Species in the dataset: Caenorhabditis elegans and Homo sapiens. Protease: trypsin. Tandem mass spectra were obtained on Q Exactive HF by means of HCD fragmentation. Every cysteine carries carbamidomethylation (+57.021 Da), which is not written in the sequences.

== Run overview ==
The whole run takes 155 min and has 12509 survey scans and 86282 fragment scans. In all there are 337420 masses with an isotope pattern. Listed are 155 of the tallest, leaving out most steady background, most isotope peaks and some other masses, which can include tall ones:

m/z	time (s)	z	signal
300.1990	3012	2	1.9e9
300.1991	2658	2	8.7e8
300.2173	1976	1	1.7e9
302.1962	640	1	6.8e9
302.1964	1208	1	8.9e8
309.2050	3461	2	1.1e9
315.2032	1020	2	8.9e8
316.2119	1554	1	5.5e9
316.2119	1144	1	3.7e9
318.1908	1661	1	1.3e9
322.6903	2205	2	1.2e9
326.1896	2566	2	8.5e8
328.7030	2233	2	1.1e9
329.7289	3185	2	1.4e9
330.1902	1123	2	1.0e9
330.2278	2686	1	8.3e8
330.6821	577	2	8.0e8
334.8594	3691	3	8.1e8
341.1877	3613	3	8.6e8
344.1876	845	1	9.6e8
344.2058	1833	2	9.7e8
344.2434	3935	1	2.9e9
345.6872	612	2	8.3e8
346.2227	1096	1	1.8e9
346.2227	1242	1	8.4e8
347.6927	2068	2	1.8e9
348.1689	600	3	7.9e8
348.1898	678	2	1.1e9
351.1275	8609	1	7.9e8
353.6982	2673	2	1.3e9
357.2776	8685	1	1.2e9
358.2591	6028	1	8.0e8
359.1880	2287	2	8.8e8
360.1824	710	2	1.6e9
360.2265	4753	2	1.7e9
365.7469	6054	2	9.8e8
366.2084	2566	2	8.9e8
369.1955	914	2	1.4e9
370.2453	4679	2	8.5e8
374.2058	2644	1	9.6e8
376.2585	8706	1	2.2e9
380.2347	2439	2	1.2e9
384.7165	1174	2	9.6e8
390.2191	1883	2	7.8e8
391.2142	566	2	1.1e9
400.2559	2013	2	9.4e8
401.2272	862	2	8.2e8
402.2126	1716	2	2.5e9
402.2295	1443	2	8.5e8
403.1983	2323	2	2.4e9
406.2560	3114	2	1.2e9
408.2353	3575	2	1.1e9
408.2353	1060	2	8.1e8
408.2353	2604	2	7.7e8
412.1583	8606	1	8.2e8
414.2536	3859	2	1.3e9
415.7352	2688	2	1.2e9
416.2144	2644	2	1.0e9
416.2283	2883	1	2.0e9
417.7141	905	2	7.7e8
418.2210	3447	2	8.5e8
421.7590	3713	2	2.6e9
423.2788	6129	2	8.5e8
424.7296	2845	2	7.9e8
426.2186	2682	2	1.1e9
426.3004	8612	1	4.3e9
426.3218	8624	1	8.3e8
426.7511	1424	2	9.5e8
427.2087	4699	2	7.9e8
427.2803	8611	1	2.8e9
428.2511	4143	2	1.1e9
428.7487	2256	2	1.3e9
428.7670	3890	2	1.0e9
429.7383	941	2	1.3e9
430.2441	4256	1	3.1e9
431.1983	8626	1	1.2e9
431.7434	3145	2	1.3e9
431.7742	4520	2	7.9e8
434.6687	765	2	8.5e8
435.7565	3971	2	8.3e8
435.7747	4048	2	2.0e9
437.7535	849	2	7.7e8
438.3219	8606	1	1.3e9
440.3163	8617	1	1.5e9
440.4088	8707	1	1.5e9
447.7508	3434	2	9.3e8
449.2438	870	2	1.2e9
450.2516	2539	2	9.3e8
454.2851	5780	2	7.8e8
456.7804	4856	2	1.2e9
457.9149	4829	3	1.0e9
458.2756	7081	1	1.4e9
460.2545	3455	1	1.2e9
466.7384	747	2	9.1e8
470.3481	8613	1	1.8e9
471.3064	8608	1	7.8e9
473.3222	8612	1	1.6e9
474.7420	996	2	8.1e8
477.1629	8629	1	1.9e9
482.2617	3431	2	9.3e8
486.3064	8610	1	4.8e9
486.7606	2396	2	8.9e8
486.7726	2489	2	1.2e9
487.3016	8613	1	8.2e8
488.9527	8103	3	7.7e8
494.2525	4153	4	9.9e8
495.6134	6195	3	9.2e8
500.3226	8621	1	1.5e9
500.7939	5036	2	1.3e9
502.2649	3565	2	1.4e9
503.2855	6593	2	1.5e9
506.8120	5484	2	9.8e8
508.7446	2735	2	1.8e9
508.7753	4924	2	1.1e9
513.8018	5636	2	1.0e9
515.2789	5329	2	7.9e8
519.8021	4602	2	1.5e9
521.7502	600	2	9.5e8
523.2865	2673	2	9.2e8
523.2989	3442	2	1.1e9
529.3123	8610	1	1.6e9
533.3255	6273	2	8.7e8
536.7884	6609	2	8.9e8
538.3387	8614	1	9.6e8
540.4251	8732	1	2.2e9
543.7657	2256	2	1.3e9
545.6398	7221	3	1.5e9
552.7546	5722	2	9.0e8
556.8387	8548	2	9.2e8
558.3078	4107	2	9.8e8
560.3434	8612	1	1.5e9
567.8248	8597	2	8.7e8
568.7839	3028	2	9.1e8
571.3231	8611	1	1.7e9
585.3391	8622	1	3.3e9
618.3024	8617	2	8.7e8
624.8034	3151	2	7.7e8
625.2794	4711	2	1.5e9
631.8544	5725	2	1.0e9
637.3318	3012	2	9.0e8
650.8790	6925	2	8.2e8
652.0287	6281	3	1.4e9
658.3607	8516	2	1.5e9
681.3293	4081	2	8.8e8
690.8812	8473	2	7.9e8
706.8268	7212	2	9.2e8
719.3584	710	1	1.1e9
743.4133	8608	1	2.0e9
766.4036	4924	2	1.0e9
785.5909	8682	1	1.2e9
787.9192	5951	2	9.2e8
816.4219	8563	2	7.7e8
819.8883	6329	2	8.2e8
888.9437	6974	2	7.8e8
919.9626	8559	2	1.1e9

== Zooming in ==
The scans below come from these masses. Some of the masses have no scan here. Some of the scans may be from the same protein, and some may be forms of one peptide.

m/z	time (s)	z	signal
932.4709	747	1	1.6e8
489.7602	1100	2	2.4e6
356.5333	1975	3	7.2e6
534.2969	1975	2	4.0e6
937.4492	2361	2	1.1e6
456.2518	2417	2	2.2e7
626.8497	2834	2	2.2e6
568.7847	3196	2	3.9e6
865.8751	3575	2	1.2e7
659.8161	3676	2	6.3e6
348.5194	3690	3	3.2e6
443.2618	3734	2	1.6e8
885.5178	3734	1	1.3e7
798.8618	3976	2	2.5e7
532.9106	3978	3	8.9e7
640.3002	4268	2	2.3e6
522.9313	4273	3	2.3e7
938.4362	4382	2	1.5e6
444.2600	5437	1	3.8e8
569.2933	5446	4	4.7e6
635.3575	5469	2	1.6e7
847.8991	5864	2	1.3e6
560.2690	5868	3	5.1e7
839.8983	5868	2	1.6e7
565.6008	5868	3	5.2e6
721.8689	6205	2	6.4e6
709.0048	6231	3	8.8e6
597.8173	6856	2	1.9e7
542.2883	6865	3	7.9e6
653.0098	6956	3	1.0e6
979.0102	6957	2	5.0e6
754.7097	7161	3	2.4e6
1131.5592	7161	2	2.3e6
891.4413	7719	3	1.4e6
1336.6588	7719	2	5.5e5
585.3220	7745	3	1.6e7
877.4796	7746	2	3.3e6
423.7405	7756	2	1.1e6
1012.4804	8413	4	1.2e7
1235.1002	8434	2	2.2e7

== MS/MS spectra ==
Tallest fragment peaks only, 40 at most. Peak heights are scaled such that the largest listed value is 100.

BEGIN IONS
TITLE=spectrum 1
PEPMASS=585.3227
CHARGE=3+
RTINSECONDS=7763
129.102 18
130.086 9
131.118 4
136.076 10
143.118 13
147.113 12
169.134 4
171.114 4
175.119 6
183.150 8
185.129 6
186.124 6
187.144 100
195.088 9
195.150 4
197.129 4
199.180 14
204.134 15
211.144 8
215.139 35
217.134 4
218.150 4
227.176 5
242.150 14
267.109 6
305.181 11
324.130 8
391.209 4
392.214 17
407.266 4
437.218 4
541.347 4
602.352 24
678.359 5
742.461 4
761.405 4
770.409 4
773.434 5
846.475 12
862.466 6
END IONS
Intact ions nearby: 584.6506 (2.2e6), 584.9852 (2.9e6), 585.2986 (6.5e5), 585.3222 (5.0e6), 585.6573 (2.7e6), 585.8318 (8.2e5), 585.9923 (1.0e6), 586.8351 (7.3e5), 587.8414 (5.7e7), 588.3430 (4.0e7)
Best candidate: TLIQLGHEP[+15.9949]FPLSTGK
Match confidence: 25%
Lower-ranked matches: TLIQLGH[+15.9949]EPFPLSTGK - 15%
Protein: Mitochondrial carrier (mtch-1, H2KYJ5), if the peptide is right
Interpreted peaks, taking the likeliest candidate: y1-18 at 129.102; y1-17 at 130.086; internal LG-28 at 143.118; y1 at 147.113; internal LG at 171.114; internal PL-28 at 183.150; y2-18 at 186.124; a2 at 187.144; internal GH at 195.088; b2-18 at 197.129; internal LI-28 at 199.180; y2 at 204.134; internal PL at 211.144; b2 at 215.139; internal LI at 227.176; internal IQ at 242.150; internal HE at 267.109; y3 at 305.181; internal GHE at 324.130; y4 at 392.214; internal LGHE at 437.218; y6 at 602.352; y14-18^2 at 761.405; y14^2 at 770.409; y8 at 862.466

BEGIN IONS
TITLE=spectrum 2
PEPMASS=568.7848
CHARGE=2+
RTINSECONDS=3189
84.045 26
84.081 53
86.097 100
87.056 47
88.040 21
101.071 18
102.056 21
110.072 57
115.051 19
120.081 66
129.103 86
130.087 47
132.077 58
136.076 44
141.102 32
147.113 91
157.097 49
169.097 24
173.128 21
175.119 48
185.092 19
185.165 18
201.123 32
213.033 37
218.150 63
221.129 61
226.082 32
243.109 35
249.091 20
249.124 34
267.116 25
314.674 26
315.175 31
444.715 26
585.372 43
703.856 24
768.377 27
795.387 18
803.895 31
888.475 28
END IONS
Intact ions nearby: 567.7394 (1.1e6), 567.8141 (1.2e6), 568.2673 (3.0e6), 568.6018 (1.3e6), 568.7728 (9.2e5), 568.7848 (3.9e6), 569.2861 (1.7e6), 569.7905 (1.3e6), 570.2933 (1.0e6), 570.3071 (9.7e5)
Best candidate: M[+15.9949]TSSEPLSIR
Match confidence: 45%
Protein: Fibronectin type-III domain-containing protein (let-805, Q9UB28), if the peptide is right
Interpreted peaks: imm. E-18 at 84.045; imm. L/I at 86.097; imm. E at 102.056; y1 at 175.119; b2-64 at 185.092; b2 at 249.091; y5 at 585.372; y8 at 888.475

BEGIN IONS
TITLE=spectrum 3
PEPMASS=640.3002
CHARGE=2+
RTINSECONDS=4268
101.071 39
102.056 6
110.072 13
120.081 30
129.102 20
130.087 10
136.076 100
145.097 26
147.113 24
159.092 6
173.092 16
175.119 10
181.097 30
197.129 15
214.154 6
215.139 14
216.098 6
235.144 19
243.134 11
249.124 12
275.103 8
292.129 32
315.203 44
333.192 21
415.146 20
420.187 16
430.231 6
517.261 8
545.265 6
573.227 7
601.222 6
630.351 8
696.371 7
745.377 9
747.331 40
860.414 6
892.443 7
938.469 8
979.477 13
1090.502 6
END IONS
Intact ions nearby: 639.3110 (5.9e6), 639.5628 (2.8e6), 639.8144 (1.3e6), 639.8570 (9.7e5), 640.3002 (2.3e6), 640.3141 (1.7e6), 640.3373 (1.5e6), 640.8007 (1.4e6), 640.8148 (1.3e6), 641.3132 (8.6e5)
Best candidate: YQQIPSDDWK
Match confidence: 99%
Protein: Fibronectin type-III domain-containing protein (let-805, Q9UB28)
Interpreted peaks: imm. Q at 101.071; y1-18 at 129.102; y1-17 at 130.087; imm. Y at 136.076; y1 at 147.113; imm. W at 159.092; b2-17 at 275.103; b2 at 292.129; y2 at 333.192; internal PSDD at 415.146; b3 at 420.187; internal PSDDW at 601.222; y6 at 747.331; y7 at 860.414
Probably mixed in: TAQSFDLSDPAK [z=2] - b2 at 173.092; y3 at 315.203; y4 at 430.231; y5 at 517.261; y7 at 745.377; y8 at 892.443; y9 at 979.477

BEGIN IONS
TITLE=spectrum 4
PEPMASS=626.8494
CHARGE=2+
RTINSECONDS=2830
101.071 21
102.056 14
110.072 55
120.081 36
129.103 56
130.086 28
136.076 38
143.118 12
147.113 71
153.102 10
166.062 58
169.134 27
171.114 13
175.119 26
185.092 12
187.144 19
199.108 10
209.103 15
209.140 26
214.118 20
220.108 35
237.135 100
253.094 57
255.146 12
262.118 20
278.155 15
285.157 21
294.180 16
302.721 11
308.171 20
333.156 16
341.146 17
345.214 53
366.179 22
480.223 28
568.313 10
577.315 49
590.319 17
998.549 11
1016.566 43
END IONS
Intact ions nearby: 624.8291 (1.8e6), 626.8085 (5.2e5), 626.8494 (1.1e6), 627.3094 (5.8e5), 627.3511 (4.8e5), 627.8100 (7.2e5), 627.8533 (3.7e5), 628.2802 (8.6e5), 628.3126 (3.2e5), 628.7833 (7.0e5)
Best candidate: VHAELISGTPTK
Match confidence: 99%
Protein: Uncharacterized protein ZK1320.2 (ZK1320.2, Q09364)
Interpreted peaks: imm. E at 102.056; imm. H at 110.072; y1-18 at 129.103; y1-17 at 130.086; y1 at 147.113; internal TP-28 at 171.114; internal TP at 199.108; internal HA at 209.103; a2 at 209.140; b2 at 237.135; b3 at 308.171; y3 at 345.214; y11-18^2 at 568.313; y11^2 at 577.315; y6 at 590.319; y10-18 at 998.549; y10 at 1016.566

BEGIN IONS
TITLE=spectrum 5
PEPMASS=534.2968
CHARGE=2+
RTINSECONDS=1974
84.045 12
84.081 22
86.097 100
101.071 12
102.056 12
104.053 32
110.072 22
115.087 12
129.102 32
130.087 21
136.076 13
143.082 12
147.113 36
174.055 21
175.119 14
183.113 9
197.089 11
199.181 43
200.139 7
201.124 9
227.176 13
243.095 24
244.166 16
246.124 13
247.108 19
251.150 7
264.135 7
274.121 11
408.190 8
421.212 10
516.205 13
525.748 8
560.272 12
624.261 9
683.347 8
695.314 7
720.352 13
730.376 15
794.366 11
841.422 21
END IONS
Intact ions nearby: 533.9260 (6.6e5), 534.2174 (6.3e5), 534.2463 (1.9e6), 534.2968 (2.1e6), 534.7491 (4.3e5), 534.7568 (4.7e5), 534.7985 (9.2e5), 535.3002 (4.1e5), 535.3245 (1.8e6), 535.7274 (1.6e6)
Best candidate: LLSAGHDNLK
Match confidence: 90%
Protein: Fibronectin type-III domain-containing protein (let-805, Q9UB28)
Interpreted peaks: imm. K-17 at 84.081; imm. L/I at 86.097; imm. H at 110.072; y1-18 at 129.102; y1-17 at 130.087; y1 at 147.113; a2 at 199.181; b2 at 227.176; y8^2 at 421.212; y6 at 683.347; y8 at 841.422

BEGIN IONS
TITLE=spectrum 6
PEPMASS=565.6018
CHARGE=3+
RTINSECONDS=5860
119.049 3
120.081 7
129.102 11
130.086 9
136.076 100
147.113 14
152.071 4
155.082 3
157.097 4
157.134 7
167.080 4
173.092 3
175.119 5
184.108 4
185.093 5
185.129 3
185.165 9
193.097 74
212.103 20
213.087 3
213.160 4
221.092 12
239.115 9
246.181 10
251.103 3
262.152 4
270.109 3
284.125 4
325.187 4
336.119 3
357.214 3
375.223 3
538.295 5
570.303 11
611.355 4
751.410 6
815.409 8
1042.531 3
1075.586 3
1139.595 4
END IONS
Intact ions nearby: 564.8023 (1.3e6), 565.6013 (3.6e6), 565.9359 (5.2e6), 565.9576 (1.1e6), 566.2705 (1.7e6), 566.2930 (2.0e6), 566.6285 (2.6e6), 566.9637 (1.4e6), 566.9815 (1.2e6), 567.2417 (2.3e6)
Best candidate: GYGDYPNIGM[+15.9949]HVEVK
Match confidence: 99%
Protein: GOLD domain-containing protein (tmed-4, Q9U1Z4)
Interpreted peaks: y1-18 at 129.102; y1-17 at 130.086; imm. Y at 136.076; y1 at 147.113; internal PN-28 at 184.108; a2 at 193.097; internal PN at 212.103; b2 at 221.092; y2 at 246.181; internal PNI at 325.187; internal YGD at 336.119; y3-18 at 357.214; y3 at 375.223; y10-64^2 at 538.295; y10^2 at 570.303; y5 at 611.355; y7-64 at 751.410; y7 at 815.409; y9 at 1042.531; y10-64 at 1075.586; y10 at 1139.595

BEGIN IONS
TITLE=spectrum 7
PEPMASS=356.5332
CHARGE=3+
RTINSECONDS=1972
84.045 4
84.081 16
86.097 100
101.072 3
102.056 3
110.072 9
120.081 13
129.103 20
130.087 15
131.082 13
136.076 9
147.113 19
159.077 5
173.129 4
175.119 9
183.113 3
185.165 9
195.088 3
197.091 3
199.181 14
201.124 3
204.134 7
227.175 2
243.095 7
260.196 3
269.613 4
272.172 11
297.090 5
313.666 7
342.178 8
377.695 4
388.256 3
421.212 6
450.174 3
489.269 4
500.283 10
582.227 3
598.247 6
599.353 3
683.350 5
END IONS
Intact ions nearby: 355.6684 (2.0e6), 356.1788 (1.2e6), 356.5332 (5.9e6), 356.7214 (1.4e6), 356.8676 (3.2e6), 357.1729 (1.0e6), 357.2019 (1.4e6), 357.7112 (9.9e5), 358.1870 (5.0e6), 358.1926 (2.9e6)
The same neutral mass as scan 5, in a different charge state and at about the same time. Recurring here: scan 5's b2, y1, y6 and y8^2.
Best candidate: LLSAGHDNLK
Match confidence: 99%
Protein: Fibronectin type-III domain-containing protein (let-805, Q9UB28)
Interpreted peaks: imm. K-17 at 84.081; imm. L/I at 86.097; imm. H at 110.072; y1-18 at 129.103; y1-17 at 130.087; internal SA-28 at 131.082; y1 at 147.113; internal SA at 159.077; internal LS-28 at 173.129; internal LS-18 at 183.113; internal GH at 195.088; a2 at 199.181; internal LS at 201.124; b2 at 227.175; y2 at 260.196; y5^2 at 313.666; y6^2 at 342.178; y7^2 at 377.695; y8^2 at 421.212; y4 at 489.269; y6 at 683.350

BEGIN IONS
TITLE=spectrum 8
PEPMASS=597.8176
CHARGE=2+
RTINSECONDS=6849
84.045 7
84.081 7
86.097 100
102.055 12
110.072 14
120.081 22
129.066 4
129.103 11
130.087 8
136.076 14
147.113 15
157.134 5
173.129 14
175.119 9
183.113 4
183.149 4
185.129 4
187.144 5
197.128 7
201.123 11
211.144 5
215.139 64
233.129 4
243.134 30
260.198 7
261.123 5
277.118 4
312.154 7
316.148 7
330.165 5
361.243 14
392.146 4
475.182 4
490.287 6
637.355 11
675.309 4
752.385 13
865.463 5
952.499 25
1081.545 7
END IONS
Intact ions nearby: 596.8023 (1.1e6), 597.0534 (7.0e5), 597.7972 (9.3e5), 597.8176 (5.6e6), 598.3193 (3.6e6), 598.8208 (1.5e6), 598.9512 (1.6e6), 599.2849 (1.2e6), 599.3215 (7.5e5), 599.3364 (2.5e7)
Best candidate: LESLDFETLK
Match confidence: 99%
Protein: Fibronectin type-III domain-containing protein (let-805, Q9UB28)
Interpreted peaks: imm. E-18 at 84.045; imm. K-17 at 84.081; imm. L/I at 86.097; imm. E at 102.055; imm. F at 120.081; y1-18 at 129.103; y1-17 at 130.087; y1 at 147.113; internal SL-28 at 173.129; internal SL-18 at 183.113; internal SL at 201.123; a2 at 215.139; b2 at 243.134; y2 at 260.198; internal FE at 277.118; b3-18 at 312.154; internal SLD at 316.148; b3 at 330.165; y3 at 361.243; internal DFE at 392.146; y4 at 490.287; y5 at 637.355; y6 at 752.385; y7 at 865.463; y8 at 952.499; y9 at 1081.545

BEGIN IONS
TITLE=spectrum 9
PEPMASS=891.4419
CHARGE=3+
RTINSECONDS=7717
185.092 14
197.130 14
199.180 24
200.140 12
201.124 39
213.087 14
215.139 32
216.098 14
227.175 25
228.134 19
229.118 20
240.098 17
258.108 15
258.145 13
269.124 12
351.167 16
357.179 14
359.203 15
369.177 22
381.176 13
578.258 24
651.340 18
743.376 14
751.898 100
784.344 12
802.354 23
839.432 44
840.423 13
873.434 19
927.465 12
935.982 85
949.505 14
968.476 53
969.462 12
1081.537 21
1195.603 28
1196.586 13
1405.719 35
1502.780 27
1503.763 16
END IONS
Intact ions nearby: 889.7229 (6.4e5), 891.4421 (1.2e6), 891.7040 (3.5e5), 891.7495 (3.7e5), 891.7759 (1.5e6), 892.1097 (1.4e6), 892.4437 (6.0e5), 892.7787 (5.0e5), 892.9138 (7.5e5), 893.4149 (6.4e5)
Best candidate: EVSTEQQPPSSPPLNLESTYALER
Match confidence: 90%
Protein: Fibronectin type-III domain-containing protein (let-805, Q9UB28)
Interpreted peaks: internal PS at 185.092; internal LN-28 at 200.140; a2 at 201.124; internal LN at 228.134; b2 at 229.118; internal EQ-18 at 240.098; internal EQ at 258.108; internal NLE at 357.179; internal PPSS at 369.177; y5 at 651.340; y13-17^2 at 743.376; y13^2 at 751.898; b7-18 at 784.344; b7 at 802.354; y7 at 839.432; y17-17^2 at 927.465; y17^2 at 935.982; y8 at 968.476; y9 at 1081.537; y10 at 1195.603; y12 at 1405.719; y13 at 1502.780

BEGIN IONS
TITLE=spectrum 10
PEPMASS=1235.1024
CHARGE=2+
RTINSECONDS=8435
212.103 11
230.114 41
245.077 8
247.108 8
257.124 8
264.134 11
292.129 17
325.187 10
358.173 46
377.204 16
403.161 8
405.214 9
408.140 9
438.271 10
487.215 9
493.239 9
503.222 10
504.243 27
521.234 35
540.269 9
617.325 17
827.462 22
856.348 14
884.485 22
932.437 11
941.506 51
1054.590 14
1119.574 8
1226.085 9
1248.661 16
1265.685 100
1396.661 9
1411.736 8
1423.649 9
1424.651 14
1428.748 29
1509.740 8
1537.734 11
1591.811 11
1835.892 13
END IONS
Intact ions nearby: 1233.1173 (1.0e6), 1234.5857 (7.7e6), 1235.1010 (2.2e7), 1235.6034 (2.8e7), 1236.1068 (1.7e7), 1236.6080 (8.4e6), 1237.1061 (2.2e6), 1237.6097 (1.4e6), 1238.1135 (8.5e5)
Best candidate: TQQYIDEYYPNIGGPLLNQDK
Match confidence: 99%
Protein: Mitochondrial carrier (mtch-1, H2KYJ5)
Interpreted peaks: b2-18 at 212.103; b2 at 230.114; internal DE at 245.077; internal QQ at 257.124; internal QY-28 at 264.134; internal QY at 292.129; internal PNI at 325.187; b3 at 358.173; internal QYI at 405.214; internal DEY at 408.140; internal PLLN at 438.271; y4-17 at 487.215; a4 at 493.239; b4-18 at 503.222; y4 at 504.243; b4 at 521.234; y5 at 617.325; y7 at 827.462; y8 at 884.485; y9 at 941.506; y10 at 1054.590; precursor-18^2 at 1226.085; y12-17 at 1248.661; y12 at 1265.685; y13 at 1428.748; y14 at 1591.811; y16 at 1835.892

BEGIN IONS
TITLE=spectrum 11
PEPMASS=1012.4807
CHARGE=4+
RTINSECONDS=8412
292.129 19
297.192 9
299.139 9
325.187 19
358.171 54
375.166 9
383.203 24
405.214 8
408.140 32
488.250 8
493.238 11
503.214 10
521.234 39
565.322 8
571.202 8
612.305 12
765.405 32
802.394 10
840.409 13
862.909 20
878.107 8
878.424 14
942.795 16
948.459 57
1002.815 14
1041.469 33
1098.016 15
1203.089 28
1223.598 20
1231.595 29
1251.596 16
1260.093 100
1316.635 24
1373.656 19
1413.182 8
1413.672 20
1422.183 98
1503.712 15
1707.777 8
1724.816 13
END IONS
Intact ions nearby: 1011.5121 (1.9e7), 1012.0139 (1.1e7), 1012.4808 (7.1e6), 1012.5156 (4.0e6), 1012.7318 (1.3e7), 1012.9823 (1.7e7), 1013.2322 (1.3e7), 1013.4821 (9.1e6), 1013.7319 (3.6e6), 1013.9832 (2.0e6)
Best candidate: TQQYIDEYYPNIGGPLLNQDKEEDELTDAESFRR
Match confidence: 90%
Protein: Mitochondrial carrier (mtch-1, H2KYJ5)
Interpreted peaks: internal QY at 292.129; internal PNI at 325.187; b3 at 358.171; internal YPN at 375.166; y6^2 at 383.203; internal QYI at 405.214; internal DEY at 408.140; internal YPNI at 488.250; a4 at 493.238; b4 at 521.234; y4 at 565.322; internal DEYY at 571.202; y10^2 at 612.305; y6 at 765.405; y20^3 at 802.394; y22^3 at 840.409; y14^2 at 862.909; y23^3 at 878.107; y25^3 at 948.459; y26^3 at 1002.815; b8 at 1041.469; y18^2 at 1098.016; y20^2 at 1203.089; y10 at 1223.598; y21^2 at 1231.595; y22-17^2 at 1251.596; y22^2 at 1260.093; y23^2 at 1316.635; y24^2 at 1373.656; y25-18^2 at 1413.182; y25-17^2 at 1413.672; y25^2 at 1422.183; y26^2 at 1503.712; y14-17 at 1707.777; y14 at 1724.816

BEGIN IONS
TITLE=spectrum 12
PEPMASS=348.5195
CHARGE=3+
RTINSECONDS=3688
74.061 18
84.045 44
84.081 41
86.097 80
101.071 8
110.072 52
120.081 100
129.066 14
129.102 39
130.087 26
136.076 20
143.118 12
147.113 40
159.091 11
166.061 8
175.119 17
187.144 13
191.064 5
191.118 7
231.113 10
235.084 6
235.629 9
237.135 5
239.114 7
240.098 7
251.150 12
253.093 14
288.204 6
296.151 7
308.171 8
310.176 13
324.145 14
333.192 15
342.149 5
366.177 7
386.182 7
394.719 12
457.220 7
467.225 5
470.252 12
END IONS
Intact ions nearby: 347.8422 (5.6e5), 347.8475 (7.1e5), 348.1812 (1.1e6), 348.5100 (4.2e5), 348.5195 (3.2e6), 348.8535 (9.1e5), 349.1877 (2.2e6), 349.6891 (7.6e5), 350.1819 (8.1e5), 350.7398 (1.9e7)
Best candidate: QQFAVHWK
Match confidence: 90%
Protein: Fibronectin type-III domain-containing protein (let-805, Q9UB28)
Interpreted peaks: y1^2 at 74.061; imm. Q-17 at 84.045; imm. K-17 at 84.081; a1 at 101.071; imm. H at 110.072; imm. F at 120.081; y1-18 at 129.102; y1-17 at 130.087; y1 at 147.113; imm. W at 159.091; y3^2 at 235.629; internal VH at 237.135; b2-18 at 239.114; b2-17 at 240.098; internal HW-28 at 296.151; internal AVH at 308.171; internal HW at 324.145; y2 at 333.192; b3-18 at 386.182; b4-18 at 457.220; y3 at 470.252

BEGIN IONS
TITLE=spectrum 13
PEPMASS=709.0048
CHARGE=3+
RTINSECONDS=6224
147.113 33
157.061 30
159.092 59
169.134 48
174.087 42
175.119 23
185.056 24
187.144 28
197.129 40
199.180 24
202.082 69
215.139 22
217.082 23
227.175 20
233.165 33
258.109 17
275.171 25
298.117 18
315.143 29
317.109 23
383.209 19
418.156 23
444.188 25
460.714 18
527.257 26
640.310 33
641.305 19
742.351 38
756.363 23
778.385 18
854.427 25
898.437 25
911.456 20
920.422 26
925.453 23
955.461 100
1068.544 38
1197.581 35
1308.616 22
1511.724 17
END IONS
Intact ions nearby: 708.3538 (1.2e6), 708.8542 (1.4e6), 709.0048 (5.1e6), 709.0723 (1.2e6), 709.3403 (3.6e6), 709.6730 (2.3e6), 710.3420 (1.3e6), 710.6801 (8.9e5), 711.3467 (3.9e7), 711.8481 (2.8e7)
Best candidate: NSDTPVWQEIGGVTNHDAGK
Match confidence: 99%
Protein: Fibronectin type-III domain-containing protein (let-805, Q9UB28)
Interpreted peaks: y1 at 147.113; imm. W at 159.092; internal PV-28 at 169.134; a2 at 174.087; b2-17 at 185.056; internal PV at 197.129; b2 at 202.082; internal DT at 217.082; internal QE at 258.109; y3 at 275.171; internal WQ at 315.143; b3 at 317.109; internal PVW at 383.209; b4 at 418.156; internal WQE at 444.188; y5 at 527.257; internal PVWQE at 640.310; y6 at 641.305; y7 at 742.351; y14^2 at 756.363; y16^2 at 854.427; y9 at 898.437; y10 at 955.461; y11 at 1068.544; y12 at 1197.581; y13-17 at 1308.616; y14 at 1511.724

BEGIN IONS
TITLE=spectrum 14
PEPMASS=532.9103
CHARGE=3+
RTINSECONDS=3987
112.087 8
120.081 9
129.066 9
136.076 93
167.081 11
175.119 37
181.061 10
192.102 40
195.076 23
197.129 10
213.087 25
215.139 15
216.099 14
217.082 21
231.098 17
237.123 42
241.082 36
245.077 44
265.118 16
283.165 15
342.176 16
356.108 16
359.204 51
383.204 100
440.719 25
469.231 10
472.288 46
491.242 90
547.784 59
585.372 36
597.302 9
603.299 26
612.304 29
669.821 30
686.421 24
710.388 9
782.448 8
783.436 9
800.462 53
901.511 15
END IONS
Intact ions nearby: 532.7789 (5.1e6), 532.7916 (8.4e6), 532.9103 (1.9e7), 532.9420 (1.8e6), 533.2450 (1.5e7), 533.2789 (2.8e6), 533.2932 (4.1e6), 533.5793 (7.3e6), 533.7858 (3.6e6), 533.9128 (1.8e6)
Best candidate: EEDELTDAESFRR
Match confidence: 99%
Protein: Mitochondrial carrier (mtch-1, H2KYJ5)
Interpreted peaks: imm. R-17 at 112.087; imm. F at 120.081; y1 at 175.119; internal LT-18 at 197.129; internal LT at 215.139; internal TD at 217.082; a2 at 231.098; b2-18 at 241.082; internal ED at 245.077; y4^2 at 283.165; b3-18 at 356.108; y6^2 at 383.204; y7^2 at 440.719; y8^2 at 491.242; y9^2 at 547.784; y10-18^2 at 603.299; y10^2 at 612.304; y11^2 at 669.821
Probably mixed in: YTNTLLPSR [z=2] - b2 at 265.118; y3 at 359.204; y4 at 472.288; y5 at 585.372; y6 at 686.421; y7 at 800.462; y8 at 901.511

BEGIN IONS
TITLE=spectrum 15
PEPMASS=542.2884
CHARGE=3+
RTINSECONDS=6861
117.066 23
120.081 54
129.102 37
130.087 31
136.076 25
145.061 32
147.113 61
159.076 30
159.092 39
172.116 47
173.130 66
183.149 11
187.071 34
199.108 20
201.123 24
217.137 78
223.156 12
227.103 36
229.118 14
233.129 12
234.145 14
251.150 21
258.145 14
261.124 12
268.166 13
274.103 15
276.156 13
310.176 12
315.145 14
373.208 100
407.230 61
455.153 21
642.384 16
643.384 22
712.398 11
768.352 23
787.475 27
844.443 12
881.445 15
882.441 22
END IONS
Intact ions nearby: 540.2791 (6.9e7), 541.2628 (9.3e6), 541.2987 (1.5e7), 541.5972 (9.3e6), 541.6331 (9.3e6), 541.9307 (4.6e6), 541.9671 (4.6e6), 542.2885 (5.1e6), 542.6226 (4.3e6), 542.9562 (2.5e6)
Best candidate: SGEWQLHPGIIPYK
Match confidence: 90%
Protein: Fibronectin type-III domain-containing protein (let-805, Q9UB28)
Interpreted peaks: a2 at 117.066; y1-18 at 129.102; y1-17 at 130.087; imm. Y at 136.076; b2 at 145.061; y1 at 147.113; imm. W at 159.092; internal PGI at 268.166; b3 at 274.103; y2 at 310.176; y3 at 407.230; y7 at 787.475

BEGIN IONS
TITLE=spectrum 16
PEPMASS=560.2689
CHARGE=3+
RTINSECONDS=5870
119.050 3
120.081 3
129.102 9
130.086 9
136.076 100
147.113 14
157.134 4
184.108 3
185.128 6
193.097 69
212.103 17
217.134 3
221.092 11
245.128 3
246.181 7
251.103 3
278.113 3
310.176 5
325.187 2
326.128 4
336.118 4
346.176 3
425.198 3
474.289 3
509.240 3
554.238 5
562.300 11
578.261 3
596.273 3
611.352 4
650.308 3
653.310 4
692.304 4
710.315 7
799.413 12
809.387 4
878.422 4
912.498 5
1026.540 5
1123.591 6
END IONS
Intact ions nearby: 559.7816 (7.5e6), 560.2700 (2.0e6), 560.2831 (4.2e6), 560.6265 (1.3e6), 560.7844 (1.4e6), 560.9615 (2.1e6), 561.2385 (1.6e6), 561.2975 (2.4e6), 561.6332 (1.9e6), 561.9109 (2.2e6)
Relative to scan 6, this peptide measures about 16.00 Da lighter. The peaks in common include that scan's b2, y1, y2 and y5. Moved by the same mass, divided by the ion's charge: that scan's y7 to 799.413, y9 to 1026.540, y10 to 1123.591, y10^2 to 562.300.
Best candidate: GYGDYPNIGMHVEVK
Match confidence: 99%
Protein: GOLD domain-containing protein (tmed-4, Q9U1Z4)
Interpreted peaks: y1-18 at 129.102; y1-17 at 130.086; imm. Y at 136.076; y1 at 147.113; internal PN-28 at 184.108; a2 at 193.097; internal PN at 212.103; b2 at 221.092; y2 at 246.181; b3 at 278.113; internal PNI at 325.187; internal GMH at 326.128; internal YGD at 336.118; internal GMHV at 425.198; y4 at 474.289; y10^2 at 562.300; y5 at 611.352; internal PNIGMH at 650.308; y7 at 799.413; y8 at 912.498; y9 at 1026.540; y10 at 1123.591

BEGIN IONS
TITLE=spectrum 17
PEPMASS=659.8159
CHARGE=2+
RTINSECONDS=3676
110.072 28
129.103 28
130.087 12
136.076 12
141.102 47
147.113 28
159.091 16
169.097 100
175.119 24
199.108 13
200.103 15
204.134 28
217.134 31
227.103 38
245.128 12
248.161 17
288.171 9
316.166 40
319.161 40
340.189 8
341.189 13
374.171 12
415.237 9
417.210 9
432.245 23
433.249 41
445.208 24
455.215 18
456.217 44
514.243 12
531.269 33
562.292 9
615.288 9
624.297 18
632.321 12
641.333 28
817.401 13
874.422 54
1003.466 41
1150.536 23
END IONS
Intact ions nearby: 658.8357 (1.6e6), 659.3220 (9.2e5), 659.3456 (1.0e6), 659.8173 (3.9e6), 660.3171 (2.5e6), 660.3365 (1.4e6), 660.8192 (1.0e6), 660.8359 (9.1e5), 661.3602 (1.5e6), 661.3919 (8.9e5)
Best candidate: none found

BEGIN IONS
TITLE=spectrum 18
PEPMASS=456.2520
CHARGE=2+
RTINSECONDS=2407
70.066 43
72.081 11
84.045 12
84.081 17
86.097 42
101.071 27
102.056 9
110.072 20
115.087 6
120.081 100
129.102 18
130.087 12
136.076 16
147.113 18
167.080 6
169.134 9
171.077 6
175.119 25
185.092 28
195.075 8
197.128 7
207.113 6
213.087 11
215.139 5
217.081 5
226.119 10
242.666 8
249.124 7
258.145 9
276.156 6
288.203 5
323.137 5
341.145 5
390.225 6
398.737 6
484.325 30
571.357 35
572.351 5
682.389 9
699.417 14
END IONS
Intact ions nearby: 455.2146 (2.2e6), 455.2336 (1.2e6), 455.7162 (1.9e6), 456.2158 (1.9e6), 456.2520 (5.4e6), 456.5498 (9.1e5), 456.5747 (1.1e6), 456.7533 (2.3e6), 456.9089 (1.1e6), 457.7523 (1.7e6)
Best candidate: DPQSPVIR
Match confidence: 99%
Protein: Eukaryotic translation initiation factor 3 subunit D (eif-3.D, P30642)
Interpreted peaks: imm. P at 70.066; imm. V at 72.081; imm. Q-17 at 84.045; imm. L/I at 86.097; imm. Q at 101.071; internal PV-28 at 169.134; y1 at 175.119; a2 at 185.092; b2-18 at 195.075; internal PV at 197.128; b2 at 213.087; internal PQ at 226.119; y4^2 at 242.666; y2 at 288.203; b3-18 at 323.137; b3 at 341.145; y7-17^2 at 390.225; y7^2 at 398.737; y4 at 484.325; y5 at 571.357; y6-17 at 682.389; y6 at 699.417

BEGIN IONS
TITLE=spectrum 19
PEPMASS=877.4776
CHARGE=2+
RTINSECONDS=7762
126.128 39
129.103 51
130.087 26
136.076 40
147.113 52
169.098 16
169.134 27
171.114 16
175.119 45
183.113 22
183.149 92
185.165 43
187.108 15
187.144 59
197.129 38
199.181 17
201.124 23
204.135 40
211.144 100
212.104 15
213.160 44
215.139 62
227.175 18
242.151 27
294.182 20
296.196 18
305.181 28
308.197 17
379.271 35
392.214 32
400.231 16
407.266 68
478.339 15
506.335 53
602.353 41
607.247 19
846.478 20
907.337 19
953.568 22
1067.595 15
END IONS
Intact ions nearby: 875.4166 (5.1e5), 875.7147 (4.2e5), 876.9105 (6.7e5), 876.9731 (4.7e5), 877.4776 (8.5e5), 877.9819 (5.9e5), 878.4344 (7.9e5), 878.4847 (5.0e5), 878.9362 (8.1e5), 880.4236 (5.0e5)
Best candidate: TLIQLGH[+15.9949]EPFPLSTGK
Match confidence: 30%
Protein: Mitochondrial carrier (mtch-1, H2KYJ5), if the peptide is right
Interpreted peaks: y1-18 at 129.103; y1-17 at 130.087; y1 at 147.113; y2-17 at 187.108; a2 at 187.144; b2-18 at 197.129; y2 at 204.135; b2 at 215.139; y3 at 305.181; y4 at 392.214; y6 at 602.353; y8 at 846.478

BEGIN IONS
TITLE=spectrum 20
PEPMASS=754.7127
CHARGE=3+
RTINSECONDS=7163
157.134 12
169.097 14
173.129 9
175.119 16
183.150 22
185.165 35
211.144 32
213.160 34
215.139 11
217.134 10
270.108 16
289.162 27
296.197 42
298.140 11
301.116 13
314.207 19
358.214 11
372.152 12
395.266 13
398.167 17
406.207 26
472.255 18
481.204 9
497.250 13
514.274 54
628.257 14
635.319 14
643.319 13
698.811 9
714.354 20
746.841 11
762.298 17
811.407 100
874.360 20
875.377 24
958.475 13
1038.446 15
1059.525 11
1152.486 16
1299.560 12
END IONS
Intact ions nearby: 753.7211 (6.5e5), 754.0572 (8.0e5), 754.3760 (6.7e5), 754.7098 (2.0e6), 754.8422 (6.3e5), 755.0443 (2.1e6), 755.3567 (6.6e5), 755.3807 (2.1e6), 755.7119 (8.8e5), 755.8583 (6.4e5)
Best candidate: VLTVPGDQTEYTFPAEPNQR
Match confidence: 90%
Protein: Fibronectin type-III domain-containing protein (let-805, Q9UB28)
Interpreted peaks: internal PA at 169.097; y1 at 175.119; a2 at 185.165; b2 at 213.160; internal LT at 215.139; internal PGD at 270.108; b3-18 at 296.197; internal PAE at 298.140; internal GDQ at 301.116; b3 at 314.207; b4-18 at 395.266; internal PGDQ at 398.167; y7^2 at 406.207; y4-17 at 497.250; y4 at 514.274; internal PGDQTE at 628.257; y5 at 643.319; y6 at 714.354; y7 at 811.407; y8 at 958.475; y9 at 1059.525

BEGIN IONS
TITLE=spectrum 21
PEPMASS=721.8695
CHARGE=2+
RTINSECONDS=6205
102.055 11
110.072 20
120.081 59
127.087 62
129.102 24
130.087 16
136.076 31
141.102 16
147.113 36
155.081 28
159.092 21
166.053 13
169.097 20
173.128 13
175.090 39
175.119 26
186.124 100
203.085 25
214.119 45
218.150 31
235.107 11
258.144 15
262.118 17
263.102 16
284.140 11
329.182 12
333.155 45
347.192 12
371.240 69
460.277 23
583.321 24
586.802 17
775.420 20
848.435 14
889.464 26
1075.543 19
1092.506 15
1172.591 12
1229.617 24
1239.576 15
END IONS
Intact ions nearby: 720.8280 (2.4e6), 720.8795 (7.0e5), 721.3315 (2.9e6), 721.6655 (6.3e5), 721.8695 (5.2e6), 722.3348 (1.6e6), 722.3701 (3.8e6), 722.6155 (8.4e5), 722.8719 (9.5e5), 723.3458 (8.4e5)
Best candidate: NVGPWNSEVLEAK
Match confidence: 99%
Protein: Fibronectin type-III domain-containing protein (let-805, Q9UB28)
Interpreted peaks: imm. E at 102.055; y1-18 at 129.102; y1-17 at 130.087; y1 at 147.113; imm. W at 159.092; a2 at 186.124; b2 at 214.119; y2 at 218.150; y3-18 at 329.182; y3 at 347.192; y4 at 460.277; y10^2 at 586.802; y7 at 775.420; y8 at 889.464; y9 at 1075.543; y10 at 1172.591; y11 at 1229.617

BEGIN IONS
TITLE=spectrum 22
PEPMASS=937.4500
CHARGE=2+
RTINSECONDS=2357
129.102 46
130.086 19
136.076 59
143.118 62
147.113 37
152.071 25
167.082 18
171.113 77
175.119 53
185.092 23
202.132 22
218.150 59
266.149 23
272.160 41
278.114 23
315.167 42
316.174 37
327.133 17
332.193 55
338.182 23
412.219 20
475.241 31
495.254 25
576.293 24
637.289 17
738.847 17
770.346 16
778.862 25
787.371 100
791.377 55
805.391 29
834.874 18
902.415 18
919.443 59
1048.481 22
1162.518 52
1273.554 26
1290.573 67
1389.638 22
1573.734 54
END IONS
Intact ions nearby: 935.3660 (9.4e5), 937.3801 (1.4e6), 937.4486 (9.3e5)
Best candidate: AVEPSVQNEQSQTHYR as its M+1 isotope
Match confidence: 99%
Protein: Fibronectin type-III domain-containing protein (let-805, Q9UB28)
Interpreted peaks: imm. Y at 136.076; a2 at 143.118; internal PS-18 at 167.082; b2 at 171.113; y1 at 175.119; internal PS at 185.092; a3 at 272.160; internal SVQ at 315.167; y2 at 338.182; internal PSVQ at 412.219; y3 at 475.241; y4 at 576.293; y10-17^2 at 637.289; y12^2 at 738.847; y13-17^2 at 778.862; y13^2 at 787.371; y6 at 791.377; y7-17 at 902.415; y7 at 919.443; y8 at 1048.481; y9 at 1162.518; y10-17 at 1273.554; y10 at 1290.573; y11 at 1389.638; y13 at 1573.734

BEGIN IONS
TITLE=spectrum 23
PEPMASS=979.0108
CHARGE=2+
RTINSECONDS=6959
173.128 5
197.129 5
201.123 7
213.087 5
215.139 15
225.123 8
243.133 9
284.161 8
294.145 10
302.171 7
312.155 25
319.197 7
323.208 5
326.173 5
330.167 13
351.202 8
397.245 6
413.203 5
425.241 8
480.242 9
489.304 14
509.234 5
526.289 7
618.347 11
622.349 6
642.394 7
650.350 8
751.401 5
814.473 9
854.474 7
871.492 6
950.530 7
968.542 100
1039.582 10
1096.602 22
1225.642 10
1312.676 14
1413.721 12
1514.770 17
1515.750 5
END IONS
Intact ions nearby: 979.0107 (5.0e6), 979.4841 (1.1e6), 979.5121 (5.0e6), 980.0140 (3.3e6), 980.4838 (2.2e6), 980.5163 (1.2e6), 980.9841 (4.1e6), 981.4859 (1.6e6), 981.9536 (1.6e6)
Best candidate: ELSITTSEGAPGPVEGLTAK
Match confidence: 99%
Protein: Fibronectin type-III domain-containing protein (let-805, Q9UB28)
Interpreted peaks: internal PV at 197.129; y2-17 at 201.123; a2 at 215.139; b2-18 at 225.123; b2 at 243.133; a3 at 302.171; b3-18 at 312.155; y3 at 319.197; internal PVE at 326.173; b3 at 330.167; internal PGPV at 351.202; b4-18 at 425.241; internal PGPVE at 480.242; y5 at 489.304; b5-18 at 526.289; y6 at 618.347; y8 at 814.473; y9 at 871.492; y10-18 at 950.530; y10 at 968.542; y11 at 1039.582; y12 at 1096.602; y13 at 1225.642; y14 at 1312.676; y15 at 1413.721; y16 at 1514.770

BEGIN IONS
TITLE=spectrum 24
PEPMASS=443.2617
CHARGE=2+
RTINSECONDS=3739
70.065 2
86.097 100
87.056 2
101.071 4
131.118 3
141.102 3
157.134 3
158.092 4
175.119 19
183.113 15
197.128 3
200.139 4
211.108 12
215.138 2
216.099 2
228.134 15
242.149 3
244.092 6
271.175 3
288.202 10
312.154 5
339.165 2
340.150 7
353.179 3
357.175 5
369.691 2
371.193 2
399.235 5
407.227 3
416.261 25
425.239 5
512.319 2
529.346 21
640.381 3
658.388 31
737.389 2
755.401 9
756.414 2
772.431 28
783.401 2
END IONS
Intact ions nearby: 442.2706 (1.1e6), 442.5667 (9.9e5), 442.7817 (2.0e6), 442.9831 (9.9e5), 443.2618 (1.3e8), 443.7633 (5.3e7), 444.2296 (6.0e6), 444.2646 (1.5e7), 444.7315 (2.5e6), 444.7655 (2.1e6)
Best candidate: LNELQLR
Match confidence: 95%
Protein: GOLD domain-containing protein (tmed-4, Q9U1Z4)
Interpreted peaks: imm. L/I at 86.097; imm. N at 87.056; imm. Q at 101.071; y1-17 at 158.092; y1 at 175.119; a2 at 200.139; b2-17 at 211.108; internal NE-28 at 216.099; b2 at 228.134; internal LQ at 242.149; internal NE at 244.092; y2-17 at 271.175; y2 at 288.202; b3-18 at 339.165; b3-17 at 340.150; internal ELQ-18 at 353.179; b3 at 357.175; internal ELQ at 371.193; y3-17 at 399.235; y3 at 416.261; y4-17 at 512.319; y4 at 529.346; y5-18 at 640.381; y5 at 658.388; y6-17 at 755.401; y6 at 772.431

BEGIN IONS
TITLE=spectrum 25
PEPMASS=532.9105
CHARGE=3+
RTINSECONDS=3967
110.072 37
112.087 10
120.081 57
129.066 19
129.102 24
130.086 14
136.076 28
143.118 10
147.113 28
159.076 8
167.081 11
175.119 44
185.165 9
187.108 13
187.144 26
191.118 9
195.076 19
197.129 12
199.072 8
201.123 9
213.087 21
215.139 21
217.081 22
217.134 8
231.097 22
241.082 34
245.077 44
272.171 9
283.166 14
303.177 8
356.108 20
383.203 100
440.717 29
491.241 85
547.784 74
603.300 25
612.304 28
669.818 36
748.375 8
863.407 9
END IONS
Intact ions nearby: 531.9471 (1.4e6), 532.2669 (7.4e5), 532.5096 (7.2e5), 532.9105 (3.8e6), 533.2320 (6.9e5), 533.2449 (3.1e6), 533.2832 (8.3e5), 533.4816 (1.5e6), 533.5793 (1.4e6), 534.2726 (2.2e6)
The same precursor as scan 14 and at about the same time. Recurring here: scan 14's y1, y4^2, y6^2, y7^2, y8^2, y9^2, y10^2 and y11^2.
Best candidate: EEDELTDAESFRR
Match confidence: 99%
Protein: Mitochondrial carrier (mtch-1, H2KYJ5)
Interpreted peaks: imm. R-17 at 112.087; imm. F at 120.081; y1 at 175.119; internal LT-28 at 187.144; internal LT-18 at 197.129; internal TD-18 at 199.072; internal LT at 215.139; internal TD at 217.081; a2 at 231.097; b2-18 at 241.082; internal ED at 245.077; y4^2 at 283.166; b3-18 at 356.108; y6^2 at 383.203; y7^2 at 440.717; y8^2 at 491.241; y9^2 at 547.784; y10-18^2 at 603.300; y10^2 at 612.304; y11^2 at 669.818; y6-17 at 748.375; y7-17 at 863.407

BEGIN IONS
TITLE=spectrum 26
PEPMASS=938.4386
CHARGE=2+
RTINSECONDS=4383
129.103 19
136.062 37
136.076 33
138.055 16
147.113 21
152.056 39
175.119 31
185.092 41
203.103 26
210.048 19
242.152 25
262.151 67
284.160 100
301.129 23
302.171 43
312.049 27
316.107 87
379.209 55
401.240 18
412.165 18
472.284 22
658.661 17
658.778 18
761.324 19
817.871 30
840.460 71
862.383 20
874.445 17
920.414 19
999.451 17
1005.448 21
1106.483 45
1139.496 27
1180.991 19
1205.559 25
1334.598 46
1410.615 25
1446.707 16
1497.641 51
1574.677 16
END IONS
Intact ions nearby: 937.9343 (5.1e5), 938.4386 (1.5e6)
Best candidate: LQHYEVTAVEVDDDSR
Match confidence: 99%
Protein: Fibronectin type-III domain-containing protein (let-805, Q9UB28)
Interpreted peaks: imm. Y at 136.076; y1 at 175.119; b2 at 242.152; y2 at 262.151; b3 at 379.209; y14^2 at 817.871; y9 at 1005.448; y10 at 1106.483; y11 at 1205.559; y12 at 1334.598; y13 at 1497.641

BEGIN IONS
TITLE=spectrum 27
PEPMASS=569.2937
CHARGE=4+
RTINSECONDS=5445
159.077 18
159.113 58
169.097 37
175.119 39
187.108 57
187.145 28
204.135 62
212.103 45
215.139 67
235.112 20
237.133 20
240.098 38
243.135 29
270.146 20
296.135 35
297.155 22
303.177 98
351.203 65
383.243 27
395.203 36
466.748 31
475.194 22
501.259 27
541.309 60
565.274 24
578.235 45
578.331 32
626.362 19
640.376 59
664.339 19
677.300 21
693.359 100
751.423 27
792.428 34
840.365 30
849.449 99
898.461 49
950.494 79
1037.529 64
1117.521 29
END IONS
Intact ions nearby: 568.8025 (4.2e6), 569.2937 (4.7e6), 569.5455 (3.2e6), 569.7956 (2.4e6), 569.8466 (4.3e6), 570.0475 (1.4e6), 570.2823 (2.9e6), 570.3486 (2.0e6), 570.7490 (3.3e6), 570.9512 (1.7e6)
Best candidate: IENLRPEQTYDFQVSAHVK
Match confidence: 90%
Protein: Fibronectin type-III domain-containing protein (let-805, Q9UB28)
Interpreted peaks: a2 at 215.139; b2 at 243.135; internal SAH at 296.135; y3 at 383.243; internal VSAH at 395.203; y5 at 541.309; b5 at 626.362; y6 at 640.376; y16-18^2 at 950.494

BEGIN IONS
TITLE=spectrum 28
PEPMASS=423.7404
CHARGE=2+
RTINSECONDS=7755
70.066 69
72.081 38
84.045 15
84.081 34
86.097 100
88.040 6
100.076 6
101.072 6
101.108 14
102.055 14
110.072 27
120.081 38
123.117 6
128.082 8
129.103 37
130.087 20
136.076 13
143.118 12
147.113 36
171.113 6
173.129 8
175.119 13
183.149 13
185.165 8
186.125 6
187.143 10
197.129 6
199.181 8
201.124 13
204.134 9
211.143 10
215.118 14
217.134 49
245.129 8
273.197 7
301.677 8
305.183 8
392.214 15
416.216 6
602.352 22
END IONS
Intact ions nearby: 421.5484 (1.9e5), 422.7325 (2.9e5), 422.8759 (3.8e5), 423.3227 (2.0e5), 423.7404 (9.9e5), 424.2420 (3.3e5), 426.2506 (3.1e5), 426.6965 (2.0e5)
Best candidate: PFPLSTGK
Match confidence: 99%
Protein: Mitochondrial carrier (mtch-1, H2KYJ5)
Interpreted peaks: imm. P at 70.066; imm. K-17 at 84.081; imm. L/I at 86.097; imm. K at 101.108; imm. F at 120.081; y1-18 at 129.103; y1-17 at 130.087; y1 at 147.113; internal LS-28 at 173.129; internal PL-28 at 183.149; y2-18 at 186.125; internal LS at 201.124; y2 at 204.134; internal PL at 211.143; a2 at 217.134; b2 at 245.129; y6^2 at 301.677; y3 at 305.183; y4 at 392.214; y6 at 602.352

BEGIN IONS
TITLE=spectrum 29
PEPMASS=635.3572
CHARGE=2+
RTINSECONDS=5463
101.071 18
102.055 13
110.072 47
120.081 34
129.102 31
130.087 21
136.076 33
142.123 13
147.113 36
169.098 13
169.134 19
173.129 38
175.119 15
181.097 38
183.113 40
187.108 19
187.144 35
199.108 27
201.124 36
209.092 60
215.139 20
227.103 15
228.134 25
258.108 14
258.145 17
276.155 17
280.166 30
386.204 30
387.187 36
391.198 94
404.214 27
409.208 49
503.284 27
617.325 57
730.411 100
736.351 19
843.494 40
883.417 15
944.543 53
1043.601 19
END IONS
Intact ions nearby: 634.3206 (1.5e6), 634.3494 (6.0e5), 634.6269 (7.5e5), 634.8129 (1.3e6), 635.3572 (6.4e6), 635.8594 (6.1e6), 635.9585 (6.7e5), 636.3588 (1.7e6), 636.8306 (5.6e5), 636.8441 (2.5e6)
Best candidate: EPVTLLNVQEK
Match confidence: 99%
Protein: Fibronectin type-III domain-containing protein (let-805, Q9UB28)
Interpreted peaks: imm. Q at 101.071; a1 at 102.055; y1-18 at 129.102; y1-17 at 130.087; y1 at 147.113; internal VT-28 at 173.129; internal VT-18 at 183.113; internal TL-28 at 187.144; a2 at 199.108; internal VT at 201.124; b2-18 at 209.092; internal TL at 215.139; b2 at 227.103; internal LN at 228.134; internal QE at 258.108; y2-18 at 258.145; y2 at 276.155; y3-18 at 386.204; y3-17 at 387.187; y3 at 404.214; b4-18 at 409.208; y4 at 503.284; y5 at 617.325; y6 at 730.411; y7 at 843.494; y8 at 944.543; y9 at 1043.601

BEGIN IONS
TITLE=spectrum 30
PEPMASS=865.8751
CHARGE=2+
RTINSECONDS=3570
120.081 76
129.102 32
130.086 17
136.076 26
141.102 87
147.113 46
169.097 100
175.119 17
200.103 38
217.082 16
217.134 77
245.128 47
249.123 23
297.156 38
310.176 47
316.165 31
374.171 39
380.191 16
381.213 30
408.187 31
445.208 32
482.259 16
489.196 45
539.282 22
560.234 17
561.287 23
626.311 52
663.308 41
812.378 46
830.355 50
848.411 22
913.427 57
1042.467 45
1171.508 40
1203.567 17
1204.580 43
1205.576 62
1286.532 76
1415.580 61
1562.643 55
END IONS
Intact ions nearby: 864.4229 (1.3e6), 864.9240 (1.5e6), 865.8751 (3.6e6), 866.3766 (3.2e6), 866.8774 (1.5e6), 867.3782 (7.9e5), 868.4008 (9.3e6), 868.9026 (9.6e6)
Best candidate: APFEDEETGESGTAYK
Match confidence: 99%
Protein: Eukaryotic translation initiation factor 3 subunit D (eif-3.D, P30642)
Interpreted peaks: imm. F at 120.081; y1-18 at 129.102; y1-17 at 130.086; imm. Y at 136.076; a2 at 141.102; y1 at 147.113; b2 at 169.097; internal ES at 217.082; internal PF-28 at 217.134; internal PF at 245.128; y2 at 310.176; b3 at 316.165; internal PFE at 374.171; y3 at 381.213; b4 at 445.208; y4 at 482.259; internal PFED at 489.196; y5 at 539.282; b5 at 560.234; y6 at 626.311; y8 at 812.378; y15^2 at 830.355; y9 at 913.427; y10 at 1042.467; y11 at 1171.508; y12 at 1286.532; y13 at 1415.580; y14 at 1562.643

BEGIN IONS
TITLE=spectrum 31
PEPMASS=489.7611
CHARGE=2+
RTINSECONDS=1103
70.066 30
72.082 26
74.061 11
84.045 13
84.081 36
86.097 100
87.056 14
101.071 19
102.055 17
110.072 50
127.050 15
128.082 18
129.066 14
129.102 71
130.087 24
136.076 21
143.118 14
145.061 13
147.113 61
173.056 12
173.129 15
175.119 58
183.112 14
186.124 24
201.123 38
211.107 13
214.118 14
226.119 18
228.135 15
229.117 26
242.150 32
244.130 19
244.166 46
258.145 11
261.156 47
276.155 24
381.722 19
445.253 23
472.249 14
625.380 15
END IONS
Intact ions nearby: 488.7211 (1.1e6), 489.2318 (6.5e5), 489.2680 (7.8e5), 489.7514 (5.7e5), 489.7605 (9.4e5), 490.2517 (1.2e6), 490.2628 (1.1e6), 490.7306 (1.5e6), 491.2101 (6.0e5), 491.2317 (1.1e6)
Best candidate: TDHSLHIR
Match confidence: 90%
Protein: Fibronectin type-III domain-containing protein (let-805, Q9UB28)
Interpreted peaks: a1 at 74.061; imm. L/I at 86.097; imm. H at 110.072; y1 at 175.119; y6^2 at 381.722; y5 at 625.380

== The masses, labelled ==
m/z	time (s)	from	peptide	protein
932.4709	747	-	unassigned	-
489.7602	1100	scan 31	TDHSLHIR	let-805
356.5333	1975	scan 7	LLSAGHDNLK	let-805
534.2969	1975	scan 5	LLSAGHDNLK	let-805
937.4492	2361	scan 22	AVEPSVQNEQSQTHYR as its M+1 isotope	let-805
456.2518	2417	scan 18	DPQSPVIR	eif-3.D
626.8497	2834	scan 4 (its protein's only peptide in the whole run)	VHAELISGTPTK	ZK1320.2 (rests on one peptide)
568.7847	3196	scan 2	M[+15.9949]TSSEPLSIR (only a guess)	let-805, if the peptide is right
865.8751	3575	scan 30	APFEDEETGESGTAYK	eif-3.D
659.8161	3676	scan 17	unassigned	-
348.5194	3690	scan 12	QQFAVHWK	let-805
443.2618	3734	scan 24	LNELQLR	tmed-4
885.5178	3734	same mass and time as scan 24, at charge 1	LNELQLR	tmed-4
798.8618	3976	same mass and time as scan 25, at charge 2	EEDELTDAESFRR	mtch-1
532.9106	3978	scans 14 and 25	EEDELTDAESFRR	mtch-1
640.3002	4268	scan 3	YQQIPSDDWK	let-805
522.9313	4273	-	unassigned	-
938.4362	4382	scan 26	LQHYEVTAVEVDDDSR	let-805
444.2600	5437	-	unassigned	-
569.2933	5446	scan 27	IENLRPEQTYDFQVSAHVK	let-805
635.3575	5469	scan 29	EPVTLLNVQEK	let-805
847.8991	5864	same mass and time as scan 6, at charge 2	GYGDYPNIGM[+15.9949]HVEVK	tmed-4
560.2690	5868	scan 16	GYGDYPNIGMHVEVK	tmed-4
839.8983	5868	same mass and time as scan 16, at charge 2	GYGDYPNIGMHVEVK	tmed-4
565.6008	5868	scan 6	GYGDYPNIGM[+15.9949]HVEVK	tmed-4
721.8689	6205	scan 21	NVGPWNSEVLEAK	let-805
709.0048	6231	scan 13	NSDTPVWQEIGGVTNHDAGK	let-805
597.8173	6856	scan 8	LESLDFETLK	let-805
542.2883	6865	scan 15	SGEWQLHPGIIPYK	let-805
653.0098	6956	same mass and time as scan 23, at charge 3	ELSITTSEGAPGPVEGLTAK	let-805
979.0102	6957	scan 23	ELSITTSEGAPGPVEGLTAK	let-805
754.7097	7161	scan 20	VLTVPGDQTEYTFPAEPNQR	let-805
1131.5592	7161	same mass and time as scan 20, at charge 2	VLTVPGDQTEYTFPAEPNQR	let-805
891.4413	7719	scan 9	EVSTEQQPPSSPPLNLESTYALER	let-805
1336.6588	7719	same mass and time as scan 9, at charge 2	EVSTEQQPPSSPPLNLESTYALER	let-805
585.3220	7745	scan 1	TLIQLGHEP[+15.9949]FPLSTGK (only a guess)	mtch-1, if the peptide is right
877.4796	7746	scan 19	TLIQLGH[+15.9949]EPFPLSTGK (only a guess)	mtch-1, if the peptide is right
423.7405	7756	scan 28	PFPLSTGK	mtch-1
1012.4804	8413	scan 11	TQQYIDEYYPNIGGPLLNQDKEEDELTDAESFRR	mtch-1
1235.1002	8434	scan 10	TQQYIDEYYPNIGGPLLNQDK	mtch-1

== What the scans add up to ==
- Scans 3, 5, 7, 8, 9, 12, 13, 15, 20, 21, 22, 23, 26, 27, 29 and 31: 15 peptides of Fibronectin type-III domain-containing protein (let-805, Q9UB28). These scans cover residues 73-86, 218-230, 264-279, 346-353, 722-737, 1580-1598, 1862-1881, 2007-2030, 2153-2162, 2236-2243, 2361-2380, 2512-2531, 2943-2952, 3088-3098 and 3364-3373 of its 4450 residues. Scan 2 may belong here too.
- Scans 6, 16 and 24: 2 peptides of GOLD domain-containing protein (tmed-4, Q9U1Z4). These scans cover residues 54-68 and 137-143 of its 211 residues.
- Scans 10, 11, 14, 25 and 28: 4 peptides of Mitochondrial carrier (mtch-1, H2KYJ5). These scans cover residues 50-57 and 109-142 of its 342 residues. Scans 1 and 19 may belong here too.
- Scans 18 and 30: 2 peptides of Eukaryotic translation initiation factor 3 subunit D (eif-3.D, P30642). These scans cover residues 366-381 and 538-545 of its 570 residues.